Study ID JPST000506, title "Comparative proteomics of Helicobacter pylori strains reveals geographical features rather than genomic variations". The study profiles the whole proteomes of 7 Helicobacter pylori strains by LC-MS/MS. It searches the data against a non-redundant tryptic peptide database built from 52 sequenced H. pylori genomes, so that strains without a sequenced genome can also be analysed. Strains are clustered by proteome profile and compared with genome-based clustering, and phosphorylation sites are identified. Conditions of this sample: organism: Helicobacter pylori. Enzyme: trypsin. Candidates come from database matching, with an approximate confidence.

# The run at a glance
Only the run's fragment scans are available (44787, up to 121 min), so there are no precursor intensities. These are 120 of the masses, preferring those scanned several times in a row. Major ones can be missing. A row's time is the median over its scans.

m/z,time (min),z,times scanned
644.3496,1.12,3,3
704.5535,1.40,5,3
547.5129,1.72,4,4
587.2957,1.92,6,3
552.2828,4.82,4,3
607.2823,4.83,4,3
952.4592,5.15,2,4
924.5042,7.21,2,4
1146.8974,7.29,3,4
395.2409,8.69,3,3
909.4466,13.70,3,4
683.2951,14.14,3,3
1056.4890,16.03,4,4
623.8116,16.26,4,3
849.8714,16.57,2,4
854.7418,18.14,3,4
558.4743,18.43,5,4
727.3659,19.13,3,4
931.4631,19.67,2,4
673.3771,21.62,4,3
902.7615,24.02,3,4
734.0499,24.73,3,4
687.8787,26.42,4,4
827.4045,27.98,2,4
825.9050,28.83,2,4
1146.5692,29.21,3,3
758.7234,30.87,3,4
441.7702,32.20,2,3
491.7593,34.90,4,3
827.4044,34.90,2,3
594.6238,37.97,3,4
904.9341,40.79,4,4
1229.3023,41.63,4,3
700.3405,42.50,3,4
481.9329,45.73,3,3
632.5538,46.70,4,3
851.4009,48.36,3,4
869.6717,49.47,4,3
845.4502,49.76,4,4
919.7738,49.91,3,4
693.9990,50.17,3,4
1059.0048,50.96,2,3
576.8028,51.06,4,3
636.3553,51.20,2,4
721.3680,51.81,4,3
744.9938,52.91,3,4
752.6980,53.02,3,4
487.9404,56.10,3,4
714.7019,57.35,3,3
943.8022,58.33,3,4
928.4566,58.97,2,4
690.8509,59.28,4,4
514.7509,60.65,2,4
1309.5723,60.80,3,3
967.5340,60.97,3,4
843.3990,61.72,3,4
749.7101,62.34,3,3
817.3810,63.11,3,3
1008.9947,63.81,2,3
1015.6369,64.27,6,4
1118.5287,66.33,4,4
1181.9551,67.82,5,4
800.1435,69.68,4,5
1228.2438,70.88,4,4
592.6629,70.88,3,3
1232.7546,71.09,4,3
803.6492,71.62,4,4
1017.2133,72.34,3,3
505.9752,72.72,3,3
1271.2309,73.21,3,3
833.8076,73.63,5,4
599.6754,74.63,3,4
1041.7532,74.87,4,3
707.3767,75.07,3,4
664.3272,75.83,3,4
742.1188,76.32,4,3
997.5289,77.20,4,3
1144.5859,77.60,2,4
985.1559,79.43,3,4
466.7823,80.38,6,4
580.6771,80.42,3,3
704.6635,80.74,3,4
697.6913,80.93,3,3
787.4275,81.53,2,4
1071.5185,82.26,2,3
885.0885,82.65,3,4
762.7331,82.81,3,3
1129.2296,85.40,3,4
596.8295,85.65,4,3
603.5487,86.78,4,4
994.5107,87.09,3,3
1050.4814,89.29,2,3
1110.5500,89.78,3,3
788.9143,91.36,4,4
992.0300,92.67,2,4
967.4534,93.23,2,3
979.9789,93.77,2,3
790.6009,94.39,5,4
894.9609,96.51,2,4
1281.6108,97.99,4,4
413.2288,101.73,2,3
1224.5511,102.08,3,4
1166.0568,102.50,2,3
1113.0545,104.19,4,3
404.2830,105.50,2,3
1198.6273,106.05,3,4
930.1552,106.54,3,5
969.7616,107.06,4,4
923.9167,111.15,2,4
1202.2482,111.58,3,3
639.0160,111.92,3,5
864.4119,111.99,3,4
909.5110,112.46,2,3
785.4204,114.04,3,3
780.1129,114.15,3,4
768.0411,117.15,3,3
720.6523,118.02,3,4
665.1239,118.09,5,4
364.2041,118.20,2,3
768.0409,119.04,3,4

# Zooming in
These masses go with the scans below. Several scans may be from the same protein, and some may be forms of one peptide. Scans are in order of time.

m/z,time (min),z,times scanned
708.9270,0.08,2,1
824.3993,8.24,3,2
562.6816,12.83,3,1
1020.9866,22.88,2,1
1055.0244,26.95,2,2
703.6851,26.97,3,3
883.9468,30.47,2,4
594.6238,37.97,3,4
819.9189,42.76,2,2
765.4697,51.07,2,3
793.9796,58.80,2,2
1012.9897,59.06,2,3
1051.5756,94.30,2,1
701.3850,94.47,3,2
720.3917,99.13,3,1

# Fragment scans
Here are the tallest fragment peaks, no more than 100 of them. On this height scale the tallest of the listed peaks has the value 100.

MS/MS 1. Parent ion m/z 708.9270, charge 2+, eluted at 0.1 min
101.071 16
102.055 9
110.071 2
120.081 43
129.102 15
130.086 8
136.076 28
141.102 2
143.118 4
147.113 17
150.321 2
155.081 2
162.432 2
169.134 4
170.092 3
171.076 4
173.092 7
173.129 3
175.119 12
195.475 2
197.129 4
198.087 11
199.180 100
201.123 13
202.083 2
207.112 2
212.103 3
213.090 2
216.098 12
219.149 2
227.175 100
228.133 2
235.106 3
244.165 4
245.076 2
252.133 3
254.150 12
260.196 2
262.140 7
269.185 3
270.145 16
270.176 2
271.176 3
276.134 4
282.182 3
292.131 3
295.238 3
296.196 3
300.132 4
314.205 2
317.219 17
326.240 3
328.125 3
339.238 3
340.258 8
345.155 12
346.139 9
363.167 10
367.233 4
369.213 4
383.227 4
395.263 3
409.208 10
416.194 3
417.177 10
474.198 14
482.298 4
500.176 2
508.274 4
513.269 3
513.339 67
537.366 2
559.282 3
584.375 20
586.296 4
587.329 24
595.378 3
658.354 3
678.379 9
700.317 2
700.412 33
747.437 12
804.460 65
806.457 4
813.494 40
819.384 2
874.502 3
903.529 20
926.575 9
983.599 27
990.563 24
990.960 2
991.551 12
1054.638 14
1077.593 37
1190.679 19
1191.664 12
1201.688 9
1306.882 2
Marked peaks: 147.113 -> y1, 260.196 -> y2, 317.219 -> y3, 513.339 -> y5, 584.375 -> y6, 747.437 -> y7, 804.460 -> y8, 903.529 -> y9, 990.563 -> y10, 1077.593 -> y11, 1190.679 -> y12, 227.175 -> b2, 340.258 -> b3, 129.102 -> y1-H2O, 130.086 -> y1-NH3, 587.329 -> y12-NH3²⁺, 595.378 -> b6-H2O, 199.180 -> a2, 700.412 -> precursor-NH3²⁺, 169.134 -> int(PV-CO), 173.129 -> int(LS-CO), 197.129 -> int(PV), 201.123 -> int(LS), 207.112 -> int(YA-CO), 235.106 -> int(YA), 254.150 -> int(PVG), 270.176 -> int(VGL), 292.131 -> int(GYA), 296.196 -> int(LLS-H2O), 314.205 -> int(LLS), 367.233 -> int(PVGL), 136.076 -> immonium Y, 991.551 -> y10 M+1, 1191.664 -> y12 M+1
Peptide call: LLLSSVGYAPVGLK, 99%

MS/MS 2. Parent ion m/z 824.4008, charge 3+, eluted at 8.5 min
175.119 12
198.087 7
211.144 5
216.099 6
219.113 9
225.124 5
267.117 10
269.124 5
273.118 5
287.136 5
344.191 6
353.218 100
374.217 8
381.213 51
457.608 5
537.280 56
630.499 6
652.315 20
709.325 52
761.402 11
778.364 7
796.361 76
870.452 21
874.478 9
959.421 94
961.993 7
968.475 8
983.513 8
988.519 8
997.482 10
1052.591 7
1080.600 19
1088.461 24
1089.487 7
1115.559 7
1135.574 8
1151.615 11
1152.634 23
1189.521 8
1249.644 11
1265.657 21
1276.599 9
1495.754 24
Marked peaks: 175.119 -> y1, 374.217 -> y3, 537.280 -> y4, 652.315 -> y5, 709.325 -> y6, 796.361 -> y7, 959.421 -> y8, 1088.461 -> y9, 1189.521 -> y10, 1115.559 -> y20²⁺, 778.364 -> y7-H2O, 225.124 -> b2-NH3, 381.213 -> b4-NH3, 870.452 -> b8-NH3, 1080.600 -> b10-NH3, 1151.615 -> b11-NH3, 1265.657 -> b12-NH3, 1495.754 -> b14-NH3, 198.087 -> int(NT-H2O), 211.144 -> int(PI), 216.099 -> int(NT), 269.124 -> int(ANT-H2O), 287.136 -> int(ANT)
Peptide call: QLGVFGERPIANTEYSGDYAQR, 90%

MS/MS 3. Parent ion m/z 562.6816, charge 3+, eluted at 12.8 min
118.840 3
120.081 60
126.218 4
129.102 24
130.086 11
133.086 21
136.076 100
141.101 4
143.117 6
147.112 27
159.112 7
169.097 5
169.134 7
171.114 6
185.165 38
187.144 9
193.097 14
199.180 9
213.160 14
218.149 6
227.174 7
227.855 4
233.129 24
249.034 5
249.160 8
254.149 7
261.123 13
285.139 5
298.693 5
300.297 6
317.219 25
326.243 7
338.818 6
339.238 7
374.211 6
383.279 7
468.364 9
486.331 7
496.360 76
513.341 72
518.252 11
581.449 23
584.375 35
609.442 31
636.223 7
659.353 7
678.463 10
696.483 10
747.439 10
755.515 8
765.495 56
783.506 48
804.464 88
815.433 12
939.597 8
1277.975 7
Relative to scan 1, this peptide measures about 269.18 Da heavier. The peaks in common include that scan's y1, y3, y5, y6, y7 and y8. Shifted by that mass: that scan's b2 to 496.360 (b4 here), b3 to 609.442 (b5 here).
Marked peaks: 147.112 -> y1, 317.219 -> y3, 159.112 -> y3²⁺, 513.341 -> y5, 584.375 -> y6, 747.439 -> y7, 804.464 -> y8, 383.279 -> b3, 496.360 -> b4, 609.442 -> b5, 696.483 -> b6, 783.506 -> b7, 939.597 -> b9, 129.102 -> y1-H2O, 130.086 -> y1-NH3, 678.463 -> b6-H2O, 468.364 -> a4, 581.449 -> a5, 755.515 -> a7, 141.101 -> int(AP-CO), 143.117 -> int(GL-CO), 169.097 -> int(AP), 171.114 -> int(GL), 199.180 -> int(LL-CO), 227.174 -> int(LL), 254.149 -> int(PVG), 136.076 -> immonium Y
Peptide call: RLLLLSSVGYAPVGLK, 99%

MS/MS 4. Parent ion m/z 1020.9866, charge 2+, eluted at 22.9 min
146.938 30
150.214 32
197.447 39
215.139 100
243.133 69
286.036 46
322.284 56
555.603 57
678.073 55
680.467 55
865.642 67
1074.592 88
Marked peaks: 1074.592 -> y10, 243.133 -> b2, 215.139 -> a2
Peptide call: ELMPEGYM(ox)PLDGSFTPIK, 55%

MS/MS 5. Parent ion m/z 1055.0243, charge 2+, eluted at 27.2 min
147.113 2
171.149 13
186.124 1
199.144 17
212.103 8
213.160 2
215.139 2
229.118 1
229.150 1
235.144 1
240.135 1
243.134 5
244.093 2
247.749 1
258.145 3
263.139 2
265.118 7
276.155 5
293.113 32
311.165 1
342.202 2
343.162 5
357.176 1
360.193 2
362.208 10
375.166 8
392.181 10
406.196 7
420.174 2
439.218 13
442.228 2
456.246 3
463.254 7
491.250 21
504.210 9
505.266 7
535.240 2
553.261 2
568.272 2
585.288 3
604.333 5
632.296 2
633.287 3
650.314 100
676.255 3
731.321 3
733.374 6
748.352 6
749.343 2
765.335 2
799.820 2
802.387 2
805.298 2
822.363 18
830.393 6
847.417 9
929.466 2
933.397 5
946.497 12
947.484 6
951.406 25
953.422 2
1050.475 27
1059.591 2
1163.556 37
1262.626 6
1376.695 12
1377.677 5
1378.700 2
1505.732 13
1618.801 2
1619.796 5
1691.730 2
Marked peaks: 147.113 -> y1, 276.155 -> y2, 439.218 -> y3, 553.261 -> y4, 650.314 -> y5, 765.335 -> y6, 822.363 -> y7, 951.406 -> y8, 1050.475 -> y9, 1163.556 -> y10, 1262.626 -> y11, 1618.801 -> y14, 199.144 -> b2, 362.208 -> b3, 491.250 -> b4, 604.333 -> b5, 733.374 -> b6, 847.417 -> b7, 946.497 -> b8, 258.145 -> y2-H2O, 633.287 -> y5-NH3, 933.397 -> y8-H2O, 830.393 -> b7-NH3, 929.466 -> b8-NH3, 171.149 -> a2, 463.254 -> a4, 212.103 -> int(PN), 213.160 -> int(VL), 215.139 -> int(EI-CO), 229.118 -> int(VE), 235.144 -> int(VY-CO), 243.134 -> int(EI), 244.093 -> int(EN), 263.139 -> int(VY), 265.118 -> int(YE-CO), 293.113 -> int(YE), 342.202 -> int(LVE), 343.162 -> int(ENV), 357.176 -> int(IEN), 375.166 -> int(PNY), 392.181 -> int(VYE), 406.196 -> int(YEI), 456.246 -> int(IENV), 504.210 -> int(PNYE), 505.266 -> int(VYEI), 535.240 -> int(YEIE), 947.484 -> b8 M+1
Peptide call: VVYEIENVLVEGDPNYEK, 99%

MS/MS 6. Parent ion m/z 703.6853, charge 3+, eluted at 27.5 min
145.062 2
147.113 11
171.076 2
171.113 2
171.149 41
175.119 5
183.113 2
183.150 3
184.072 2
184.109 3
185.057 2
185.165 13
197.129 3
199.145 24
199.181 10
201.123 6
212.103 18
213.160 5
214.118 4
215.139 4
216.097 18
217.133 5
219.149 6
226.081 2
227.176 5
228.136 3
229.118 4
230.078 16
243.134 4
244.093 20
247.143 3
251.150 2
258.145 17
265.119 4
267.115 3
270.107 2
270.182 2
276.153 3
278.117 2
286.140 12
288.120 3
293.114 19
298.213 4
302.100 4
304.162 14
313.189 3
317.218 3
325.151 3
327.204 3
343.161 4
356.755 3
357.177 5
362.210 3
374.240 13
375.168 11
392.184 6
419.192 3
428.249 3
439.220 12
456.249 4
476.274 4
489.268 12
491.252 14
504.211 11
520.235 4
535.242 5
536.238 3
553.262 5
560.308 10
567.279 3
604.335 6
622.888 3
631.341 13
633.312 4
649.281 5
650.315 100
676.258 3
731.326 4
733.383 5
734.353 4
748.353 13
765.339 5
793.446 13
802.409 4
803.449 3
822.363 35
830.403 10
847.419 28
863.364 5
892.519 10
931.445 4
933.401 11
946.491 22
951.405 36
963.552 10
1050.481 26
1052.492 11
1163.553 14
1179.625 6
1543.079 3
Same neutral mass as scan 5, in a different charge state and at about the same time. Shared peaks include that scan's y3, y4, y5, y6, y7, y8, y9 and y10.
Marked peaks: 147.113 -> y1, 276.153 -> y2, 439.220 -> y3, 553.262 -> y4, 650.315 -> y5, 765.339 -> y6, 822.363 -> y7, 951.405 -> y8, 1050.481 -> y9, 1163.553 -> y10, 199.145 -> b2, 362.210 -> b3, 491.252 -> b4, 604.335 -> b5, 733.383 -> b6, 847.419 -> b7, 946.491 -> b8, 258.145 -> y2-H2O, 536.238 -> y4-NH3, 933.401 -> y8-H2O, 830.403 -> b7-NH3, 171.149 -> a2, 184.109 -> int(PN-CO), 185.165 -> int(VL-CO), 201.123 -> int(VE-CO), 212.103 -> int(PN), 213.160 -> int(VL), 214.118 -> int(NV), 215.139 -> int(EI-CO), 216.097 -> int(EN-CO), 226.081 -> int(EN-H2O), 229.118 -> int(VE), 243.134 -> int(EI), 244.093 -> int(EN), 265.119 -> int(YE-CO), 270.107 -> int(GDP), 278.117 -> int(NY), 286.140 -> int(VEG), 293.114 -> int(YE), 302.100 -> int(EGD), 325.151 -> int(ENV-H2O), 327.204 -> int(NVL), 343.161 -> int(ENV), 357.177 -> int(IEN), 375.168 -> int(PNY), 392.184 -> int(VYE), 456.249 -> int(IENV), 504.211 -> int(PNYE), 535.242 -> int(YEIE)
Peptide call: VVYEIENVLVEGDPNYEK, 99%

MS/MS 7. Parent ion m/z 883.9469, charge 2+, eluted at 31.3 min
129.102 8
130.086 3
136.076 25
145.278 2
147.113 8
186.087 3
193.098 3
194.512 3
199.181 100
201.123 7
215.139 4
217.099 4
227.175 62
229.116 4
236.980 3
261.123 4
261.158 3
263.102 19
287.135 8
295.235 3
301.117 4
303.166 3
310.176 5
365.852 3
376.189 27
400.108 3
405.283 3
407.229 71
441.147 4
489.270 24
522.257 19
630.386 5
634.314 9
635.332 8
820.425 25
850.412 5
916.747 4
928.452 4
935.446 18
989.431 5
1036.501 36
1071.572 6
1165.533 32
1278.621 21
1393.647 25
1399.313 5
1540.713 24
Marked peaks: 147.113 -> y1, 310.176 -> y2, 407.229 -> y3, 522.257 -> y4, 820.425 -> y7, 935.446 -> y8, 1036.501 -> y9, 1165.533 -> y10, 1278.621 -> y11, 1393.647 -> y12, 1540.713 -> y13, 227.175 -> b2, 489.270 -> b4, 129.102 -> y1-H2O, 130.086 -> y1-NH3, 199.181 -> a2, 186.087 -> int(GQ), 201.123 -> int(DI-CO), 229.116 -> int(DI), 261.123 -> int(PY), 261.158 -> int(IF), 263.102 -> int(FD), 301.117 -> int(DGQ), 376.189 -> int(IFD), 136.076 -> immonium Y
Peptide call: IIFDIETDGQIDPYK, 99%

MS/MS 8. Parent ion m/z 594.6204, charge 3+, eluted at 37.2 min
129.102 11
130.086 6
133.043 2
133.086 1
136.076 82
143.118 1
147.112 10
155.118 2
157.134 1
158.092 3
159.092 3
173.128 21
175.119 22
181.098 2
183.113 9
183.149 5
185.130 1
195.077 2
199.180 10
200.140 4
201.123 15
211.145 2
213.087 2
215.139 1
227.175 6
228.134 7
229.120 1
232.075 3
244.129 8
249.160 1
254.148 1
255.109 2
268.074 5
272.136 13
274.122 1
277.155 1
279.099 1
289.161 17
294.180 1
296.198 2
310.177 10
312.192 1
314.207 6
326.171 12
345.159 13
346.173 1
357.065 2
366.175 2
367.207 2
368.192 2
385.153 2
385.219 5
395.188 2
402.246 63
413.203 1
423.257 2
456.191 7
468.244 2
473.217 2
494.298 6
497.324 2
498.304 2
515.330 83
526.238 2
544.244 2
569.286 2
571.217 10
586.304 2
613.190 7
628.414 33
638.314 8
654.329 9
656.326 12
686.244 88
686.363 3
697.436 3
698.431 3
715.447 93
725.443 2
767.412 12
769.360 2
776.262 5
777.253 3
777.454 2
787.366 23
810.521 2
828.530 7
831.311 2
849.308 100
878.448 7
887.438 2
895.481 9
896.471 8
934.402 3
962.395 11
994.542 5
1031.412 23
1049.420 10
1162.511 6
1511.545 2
Marked peaks: no ion series assigned
Peptide call: not identified
Some peaks fit a peptide that may have been co-isolated: KDPLDSMVQLC(cam)ALYK (3+), giving 147.112 -> y1, 244.129 -> b2, 310.177 -> y2, 423.257 -> y3, 494.298 -> y4, 569.286 -> b5, 654.329 -> y5, 656.326 -> b6, 767.412 -> y6, 787.366 -> b7, 895.481 -> y7, 994.542 -> y8

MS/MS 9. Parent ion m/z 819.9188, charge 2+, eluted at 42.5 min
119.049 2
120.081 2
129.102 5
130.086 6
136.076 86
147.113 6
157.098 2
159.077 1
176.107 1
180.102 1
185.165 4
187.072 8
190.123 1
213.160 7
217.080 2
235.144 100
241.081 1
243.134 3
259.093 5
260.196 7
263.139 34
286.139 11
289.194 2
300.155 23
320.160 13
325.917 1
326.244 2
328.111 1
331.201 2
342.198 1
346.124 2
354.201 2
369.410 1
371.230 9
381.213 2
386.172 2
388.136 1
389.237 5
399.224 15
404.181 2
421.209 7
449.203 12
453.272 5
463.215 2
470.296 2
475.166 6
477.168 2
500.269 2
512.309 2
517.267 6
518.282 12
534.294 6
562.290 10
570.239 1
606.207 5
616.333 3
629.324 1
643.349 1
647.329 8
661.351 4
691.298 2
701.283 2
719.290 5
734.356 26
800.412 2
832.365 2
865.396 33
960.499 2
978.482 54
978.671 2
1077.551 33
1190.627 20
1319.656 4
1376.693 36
Marked peaks: 147.113 -> y1, 260.196 -> y2, 389.237 -> y3, 518.282 -> y4, 647.329 -> y5, 734.356 -> y6, 865.396 -> y7, 978.482 -> y8, 1077.551 -> y9, 1190.627 -> y10, 1376.693 -> y12, 263.139 -> b2, 320.160 -> b3, 449.203 -> b4, 562.290 -> b5, 661.351 -> b6, 129.102 -> y1-H2O, 130.086 -> y1-NH3, 371.230 -> y3-H2O, 500.269 -> y4-H2O, 643.349 -> b6-H2O, 235.144 -> a2, 421.209 -> a4, 534.294 -> a5, 157.098 -> int(VG), 159.077 -> int(GE-CO), 185.165 -> int(LV-CO), 187.072 -> int(GE), 213.160 -> int(LV), 217.080 -> int(SE), 241.081 -> int(EE-H2O), 243.134 -> int(EL), 259.093 -> int(EE), 286.139 -> int(VGE), 300.155 -> int(GEL), 326.244 -> int(LVL), 328.111 -> int(SEE-H2O), 342.198 -> int(ELV), 346.124 -> int(SEE), 388.136 -> int(EEE), 399.224 -> int(VGEL), 475.166 -> int(SEEE), 477.168 -> int(MSEE), 136.076 -> immonium Y
Peptide call: YVGELVLMSEEELK, 99%

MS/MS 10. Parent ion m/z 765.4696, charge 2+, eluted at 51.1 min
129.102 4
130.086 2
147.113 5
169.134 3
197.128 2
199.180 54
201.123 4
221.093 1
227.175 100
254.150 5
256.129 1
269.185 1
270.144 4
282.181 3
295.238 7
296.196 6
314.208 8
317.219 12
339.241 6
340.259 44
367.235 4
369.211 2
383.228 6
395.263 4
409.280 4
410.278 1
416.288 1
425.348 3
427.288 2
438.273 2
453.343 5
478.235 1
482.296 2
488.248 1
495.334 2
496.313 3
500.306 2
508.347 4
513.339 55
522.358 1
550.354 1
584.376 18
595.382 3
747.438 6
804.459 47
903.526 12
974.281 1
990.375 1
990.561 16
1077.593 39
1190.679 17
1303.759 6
Relative to scan 1, the neutral mass is about 113.09 Da heavier. The peaks in common include scan 1's y5, y6, y7, y8, y9, y10, y11 and y12.
Marked peaks: 147.113 -> y1, 317.219 -> y3, 416.288 -> y4, 513.339 -> y5, 584.376 -> y6, 747.438 -> y7, 804.459 -> y8, 903.526 -> y9, 990.561 -> y10, 1077.593 -> y11, 1190.679 -> y12, 1303.759 -> y13, 227.175 -> b2, 340.259 -> b3, 453.343 -> b4, 129.102 -> y1-H2O, 130.086 -> y1-NH3, 496.313 -> y5-NH3, 199.180 -> a2, 425.348 -> a4, 169.134 -> int(PV-CO), 197.128 -> int(PV), 201.123 -> int(LS), 221.093 -> int(GY), 254.150 -> int(PVG), 296.196 -> int(LLS-H2O), 314.208 -> int(LLS), 367.235 -> int(PVGL), 427.288 -> int(LLLS)
Peptide call: LLLLSSVGYAPVGLK, 99%

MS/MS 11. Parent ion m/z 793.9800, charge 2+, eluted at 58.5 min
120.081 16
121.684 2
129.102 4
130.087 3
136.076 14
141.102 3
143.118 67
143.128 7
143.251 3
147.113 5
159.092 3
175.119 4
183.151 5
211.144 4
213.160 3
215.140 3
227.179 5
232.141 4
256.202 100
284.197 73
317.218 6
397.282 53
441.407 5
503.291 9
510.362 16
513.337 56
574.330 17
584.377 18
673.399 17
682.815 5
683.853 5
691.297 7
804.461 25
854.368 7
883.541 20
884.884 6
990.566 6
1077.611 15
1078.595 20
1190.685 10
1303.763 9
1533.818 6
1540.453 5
Against scan 10, the neutral mass is about 57.02 Da heavier. Recurring here: scan 10's y1, y3, y5, y6, y8, y10, y12 and y13. Shifted by that mass: scan 10's b2 to 284.197, b3 to 397.282, b4 to 510.362.
Marked peaks: 147.113 -> y1, 317.218 -> y3, 513.337 -> y5, 584.377 -> y6, 804.461 -> y8, 990.566 -> y10, 1190.685 -> y12, 1303.763 -> y13, 284.197 -> b2, 397.282 -> b3, 510.362 -> b4, 129.102 -> y1-H2O, 130.087 -> y1-NH3, 143.118 -> a1, 256.202 -> a2, 227.179 -> int(LL), 136.076 -> immonium Y
Peptide call: (cam)-LLLLSSVGYAPVGLK, 75%

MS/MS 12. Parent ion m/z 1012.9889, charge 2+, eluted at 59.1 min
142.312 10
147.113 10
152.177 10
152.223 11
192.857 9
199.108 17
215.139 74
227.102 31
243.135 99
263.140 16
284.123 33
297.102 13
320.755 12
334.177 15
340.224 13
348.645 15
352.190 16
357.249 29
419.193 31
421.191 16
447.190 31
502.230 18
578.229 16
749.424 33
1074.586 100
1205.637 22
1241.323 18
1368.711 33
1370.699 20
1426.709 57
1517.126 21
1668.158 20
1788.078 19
Marked peaks: 147.113 -> y1, 357.249 -> y3, 749.424 -> y7, 1074.586 -> y10, 1205.637 -> y11, 1368.711 -> y12, 243.135 -> b2, 340.224 -> y3-NH3, 215.139 -> a2, 199.108 -> int(TP), 227.102 -> int(PE), 284.123 -> int(PEG), 447.190 -> int(PEGY), 578.229 -> int(PEGYM)
Peptide call: ELMPEGYMPLDGSFTPIK, 90%

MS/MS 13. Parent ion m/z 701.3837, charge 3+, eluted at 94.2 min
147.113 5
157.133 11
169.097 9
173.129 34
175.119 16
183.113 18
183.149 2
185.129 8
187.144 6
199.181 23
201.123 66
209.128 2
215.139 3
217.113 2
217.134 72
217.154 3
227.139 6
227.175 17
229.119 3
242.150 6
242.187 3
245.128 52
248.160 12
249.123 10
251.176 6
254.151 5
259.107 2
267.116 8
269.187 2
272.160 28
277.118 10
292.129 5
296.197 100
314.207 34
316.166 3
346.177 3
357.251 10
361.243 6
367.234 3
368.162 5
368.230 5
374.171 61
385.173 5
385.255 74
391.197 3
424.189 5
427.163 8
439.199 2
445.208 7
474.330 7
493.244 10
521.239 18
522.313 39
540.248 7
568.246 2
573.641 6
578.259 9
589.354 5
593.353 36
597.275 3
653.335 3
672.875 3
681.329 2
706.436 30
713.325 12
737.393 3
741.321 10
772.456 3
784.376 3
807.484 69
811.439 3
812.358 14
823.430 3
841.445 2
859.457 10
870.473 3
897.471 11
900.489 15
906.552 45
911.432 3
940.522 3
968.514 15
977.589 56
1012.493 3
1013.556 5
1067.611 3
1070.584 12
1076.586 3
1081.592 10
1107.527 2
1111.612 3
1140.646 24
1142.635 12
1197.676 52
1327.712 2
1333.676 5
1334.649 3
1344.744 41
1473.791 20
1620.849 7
Marked peaks: 175.119 -> y1, 522.313 -> y4, 593.353 -> y5, 706.436 -> y6, 807.484 -> y7, 906.552 -> y8, 977.589 -> y9, 1140.646 -> y10, 1197.676 -> y11, 1344.744 -> y12, 672.875 -> y12²⁺, 1473.791 -> y13, 737.393 -> y13²⁺, 1620.849 -> y14, 201.123 -> b2, 314.207 -> b3, 859.457 -> b16²⁺, 368.230 -> y3-NH3, 1327.712 -> y12-NH3, 183.113 -> b2-H2O, 296.197 -> b3-H2O, 367.234 -> b4-H2O, 173.129 -> a2, 157.133 -> int(LA-CO), 169.097 -> int(AP), 185.129 -> int(LA), 187.144 -> int(TL-CO), 215.139 -> int(TL), 217.134 -> int(PF-CO), 245.128 -> int(PF), 249.123 -> int(FE-CO), 254.151 -> int(SLA-H2O), 259.107 -> int(FE-H2O), 272.160 -> int(SLA), 277.118 -> int(FE), 292.129 -> int(GYA), 316.166 -> int(APF), 368.162 -> int(FGY), 374.171 -> int(PFE), 391.197 -> int(GYAV), 424.189 -> int(FEF), 439.199 -> int(FGYA), 445.208 -> int(APFE), 521.239 -> int(PFEF), 578.259 -> int(PFEFG), 741.321 -> int(PFEFGY)
Peptide call: ISLAPFEFGYAVTLAHPIR, 99%

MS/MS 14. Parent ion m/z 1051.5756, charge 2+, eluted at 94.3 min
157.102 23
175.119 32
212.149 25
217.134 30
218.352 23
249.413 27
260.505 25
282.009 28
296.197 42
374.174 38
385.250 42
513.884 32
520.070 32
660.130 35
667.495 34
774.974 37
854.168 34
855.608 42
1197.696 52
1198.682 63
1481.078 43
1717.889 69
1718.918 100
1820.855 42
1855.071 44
Marked peaks: 175.119 -> y1, 1197.696 -> y11, 385.250 -> b4, 1717.889 -> b16, 296.197 -> b3-H2O, 374.174 -> int(PFE), 1198.682 -> y11 M+1, 1718.918 -> b16 M+1
Peptide call: ISLAPFEFGYAVTLAHPIR, 60%

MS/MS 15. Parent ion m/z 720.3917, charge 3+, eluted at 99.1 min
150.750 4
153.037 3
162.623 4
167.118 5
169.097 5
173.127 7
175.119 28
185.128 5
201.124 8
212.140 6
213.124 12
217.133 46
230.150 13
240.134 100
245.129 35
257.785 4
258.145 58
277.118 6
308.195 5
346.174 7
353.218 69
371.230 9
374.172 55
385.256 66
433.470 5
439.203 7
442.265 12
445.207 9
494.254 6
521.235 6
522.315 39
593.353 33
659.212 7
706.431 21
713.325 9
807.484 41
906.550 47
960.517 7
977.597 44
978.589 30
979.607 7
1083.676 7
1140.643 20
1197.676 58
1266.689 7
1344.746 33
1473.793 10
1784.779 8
Compared with scan 13, this peptide measures about 57.02 Da heavier. Shared peaks include that scan's y6, y7, y8, y9, y10, y11, y12 and y13. Moved by the same mass: scan 13's b2 to 258.145, b3 to 371.230.
Marked peaks: 175.119 -> y1, 385.256 -> y3, 522.315 -> y4, 593.353 -> y5, 706.431 -> y6, 807.484 -> y7, 906.550 -> y8, 977.597 -> y9, 1140.643 -> y10, 1197.676 -> y11, 1344.746 -> y12, 1473.793 -> y13, 258.145 -> b2, 371.230 -> b3, 442.265 -> b4, 240.134 -> b2-H2O, 353.218 -> b3-H2O, 230.150 -> a2, 169.097 -> int(AP), 173.127 -> int(SL-CO), 185.128 -> int(LA), 201.124 -> int(SL), 217.133 -> int(PF-CO), 245.129 -> int(PF), 277.118 -> int(FE), 374.172 -> int(PFE), 439.203 -> int(FGYA), 445.207 -> int(APFE), 521.235 -> int(PFEF), 978.589 -> y9 M+1, 979.607 -> y9 M+2
Peptide call: (cam)-ISLAPFEFGYAVTLAHPIR, 70%

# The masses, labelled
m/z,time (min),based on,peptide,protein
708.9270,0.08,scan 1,LLLSSVGYAPVGLK,rpoA
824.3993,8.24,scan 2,QLGVFGERPIANTEYSGDYAQR,rpoA
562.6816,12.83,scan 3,RLLLLSSVGYAPVGLK,rpoA
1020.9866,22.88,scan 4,ELMPEGYM(ox)PLDGSFTPIK (uncertain),"rpoA, if the peptide is right"
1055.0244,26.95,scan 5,VVYEIENVLVEGDPNYEK,rpoA
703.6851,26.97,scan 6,VVYEIENVLVEGDPNYEK,rpoA
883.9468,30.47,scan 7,IIFDIETDGQIDPYK,rpoA
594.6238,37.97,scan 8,not assigned,-
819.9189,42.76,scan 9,YVGELVLMSEEELK,rpoA
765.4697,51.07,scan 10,LLLLSSVGYAPVGLK,rpoA
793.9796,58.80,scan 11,(cam)-LLLLSSVGYAPVGLK (uncertain),"rpoA, if the peptide is right"
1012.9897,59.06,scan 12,ELMPEGYMPLDGSFTPIK,rpoA
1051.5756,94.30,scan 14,ISLAPFEFGYAVTLAHPIR (uncertain),"rpoA, if the peptide is right"
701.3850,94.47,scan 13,ISLAPFEFGYAVTLAHPIR,rpoA
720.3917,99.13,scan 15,(cam)-ISLAPFEFGYAVTLAHPIR (uncertain),"rpoA, if the peptide is right"

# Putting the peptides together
- Scans 1, 2, 3, 5, 6, 7, 9, 10, 12 and 13: 9 peptides of DNA-directed RNA polymerase subunit alpha (rpoA, P56001). These scans cover residues 26-60, 167-184, 186-218, 230-251 and 281-294 of its 344 residues. Scans 4, 11, 14 and 15 may belong here too.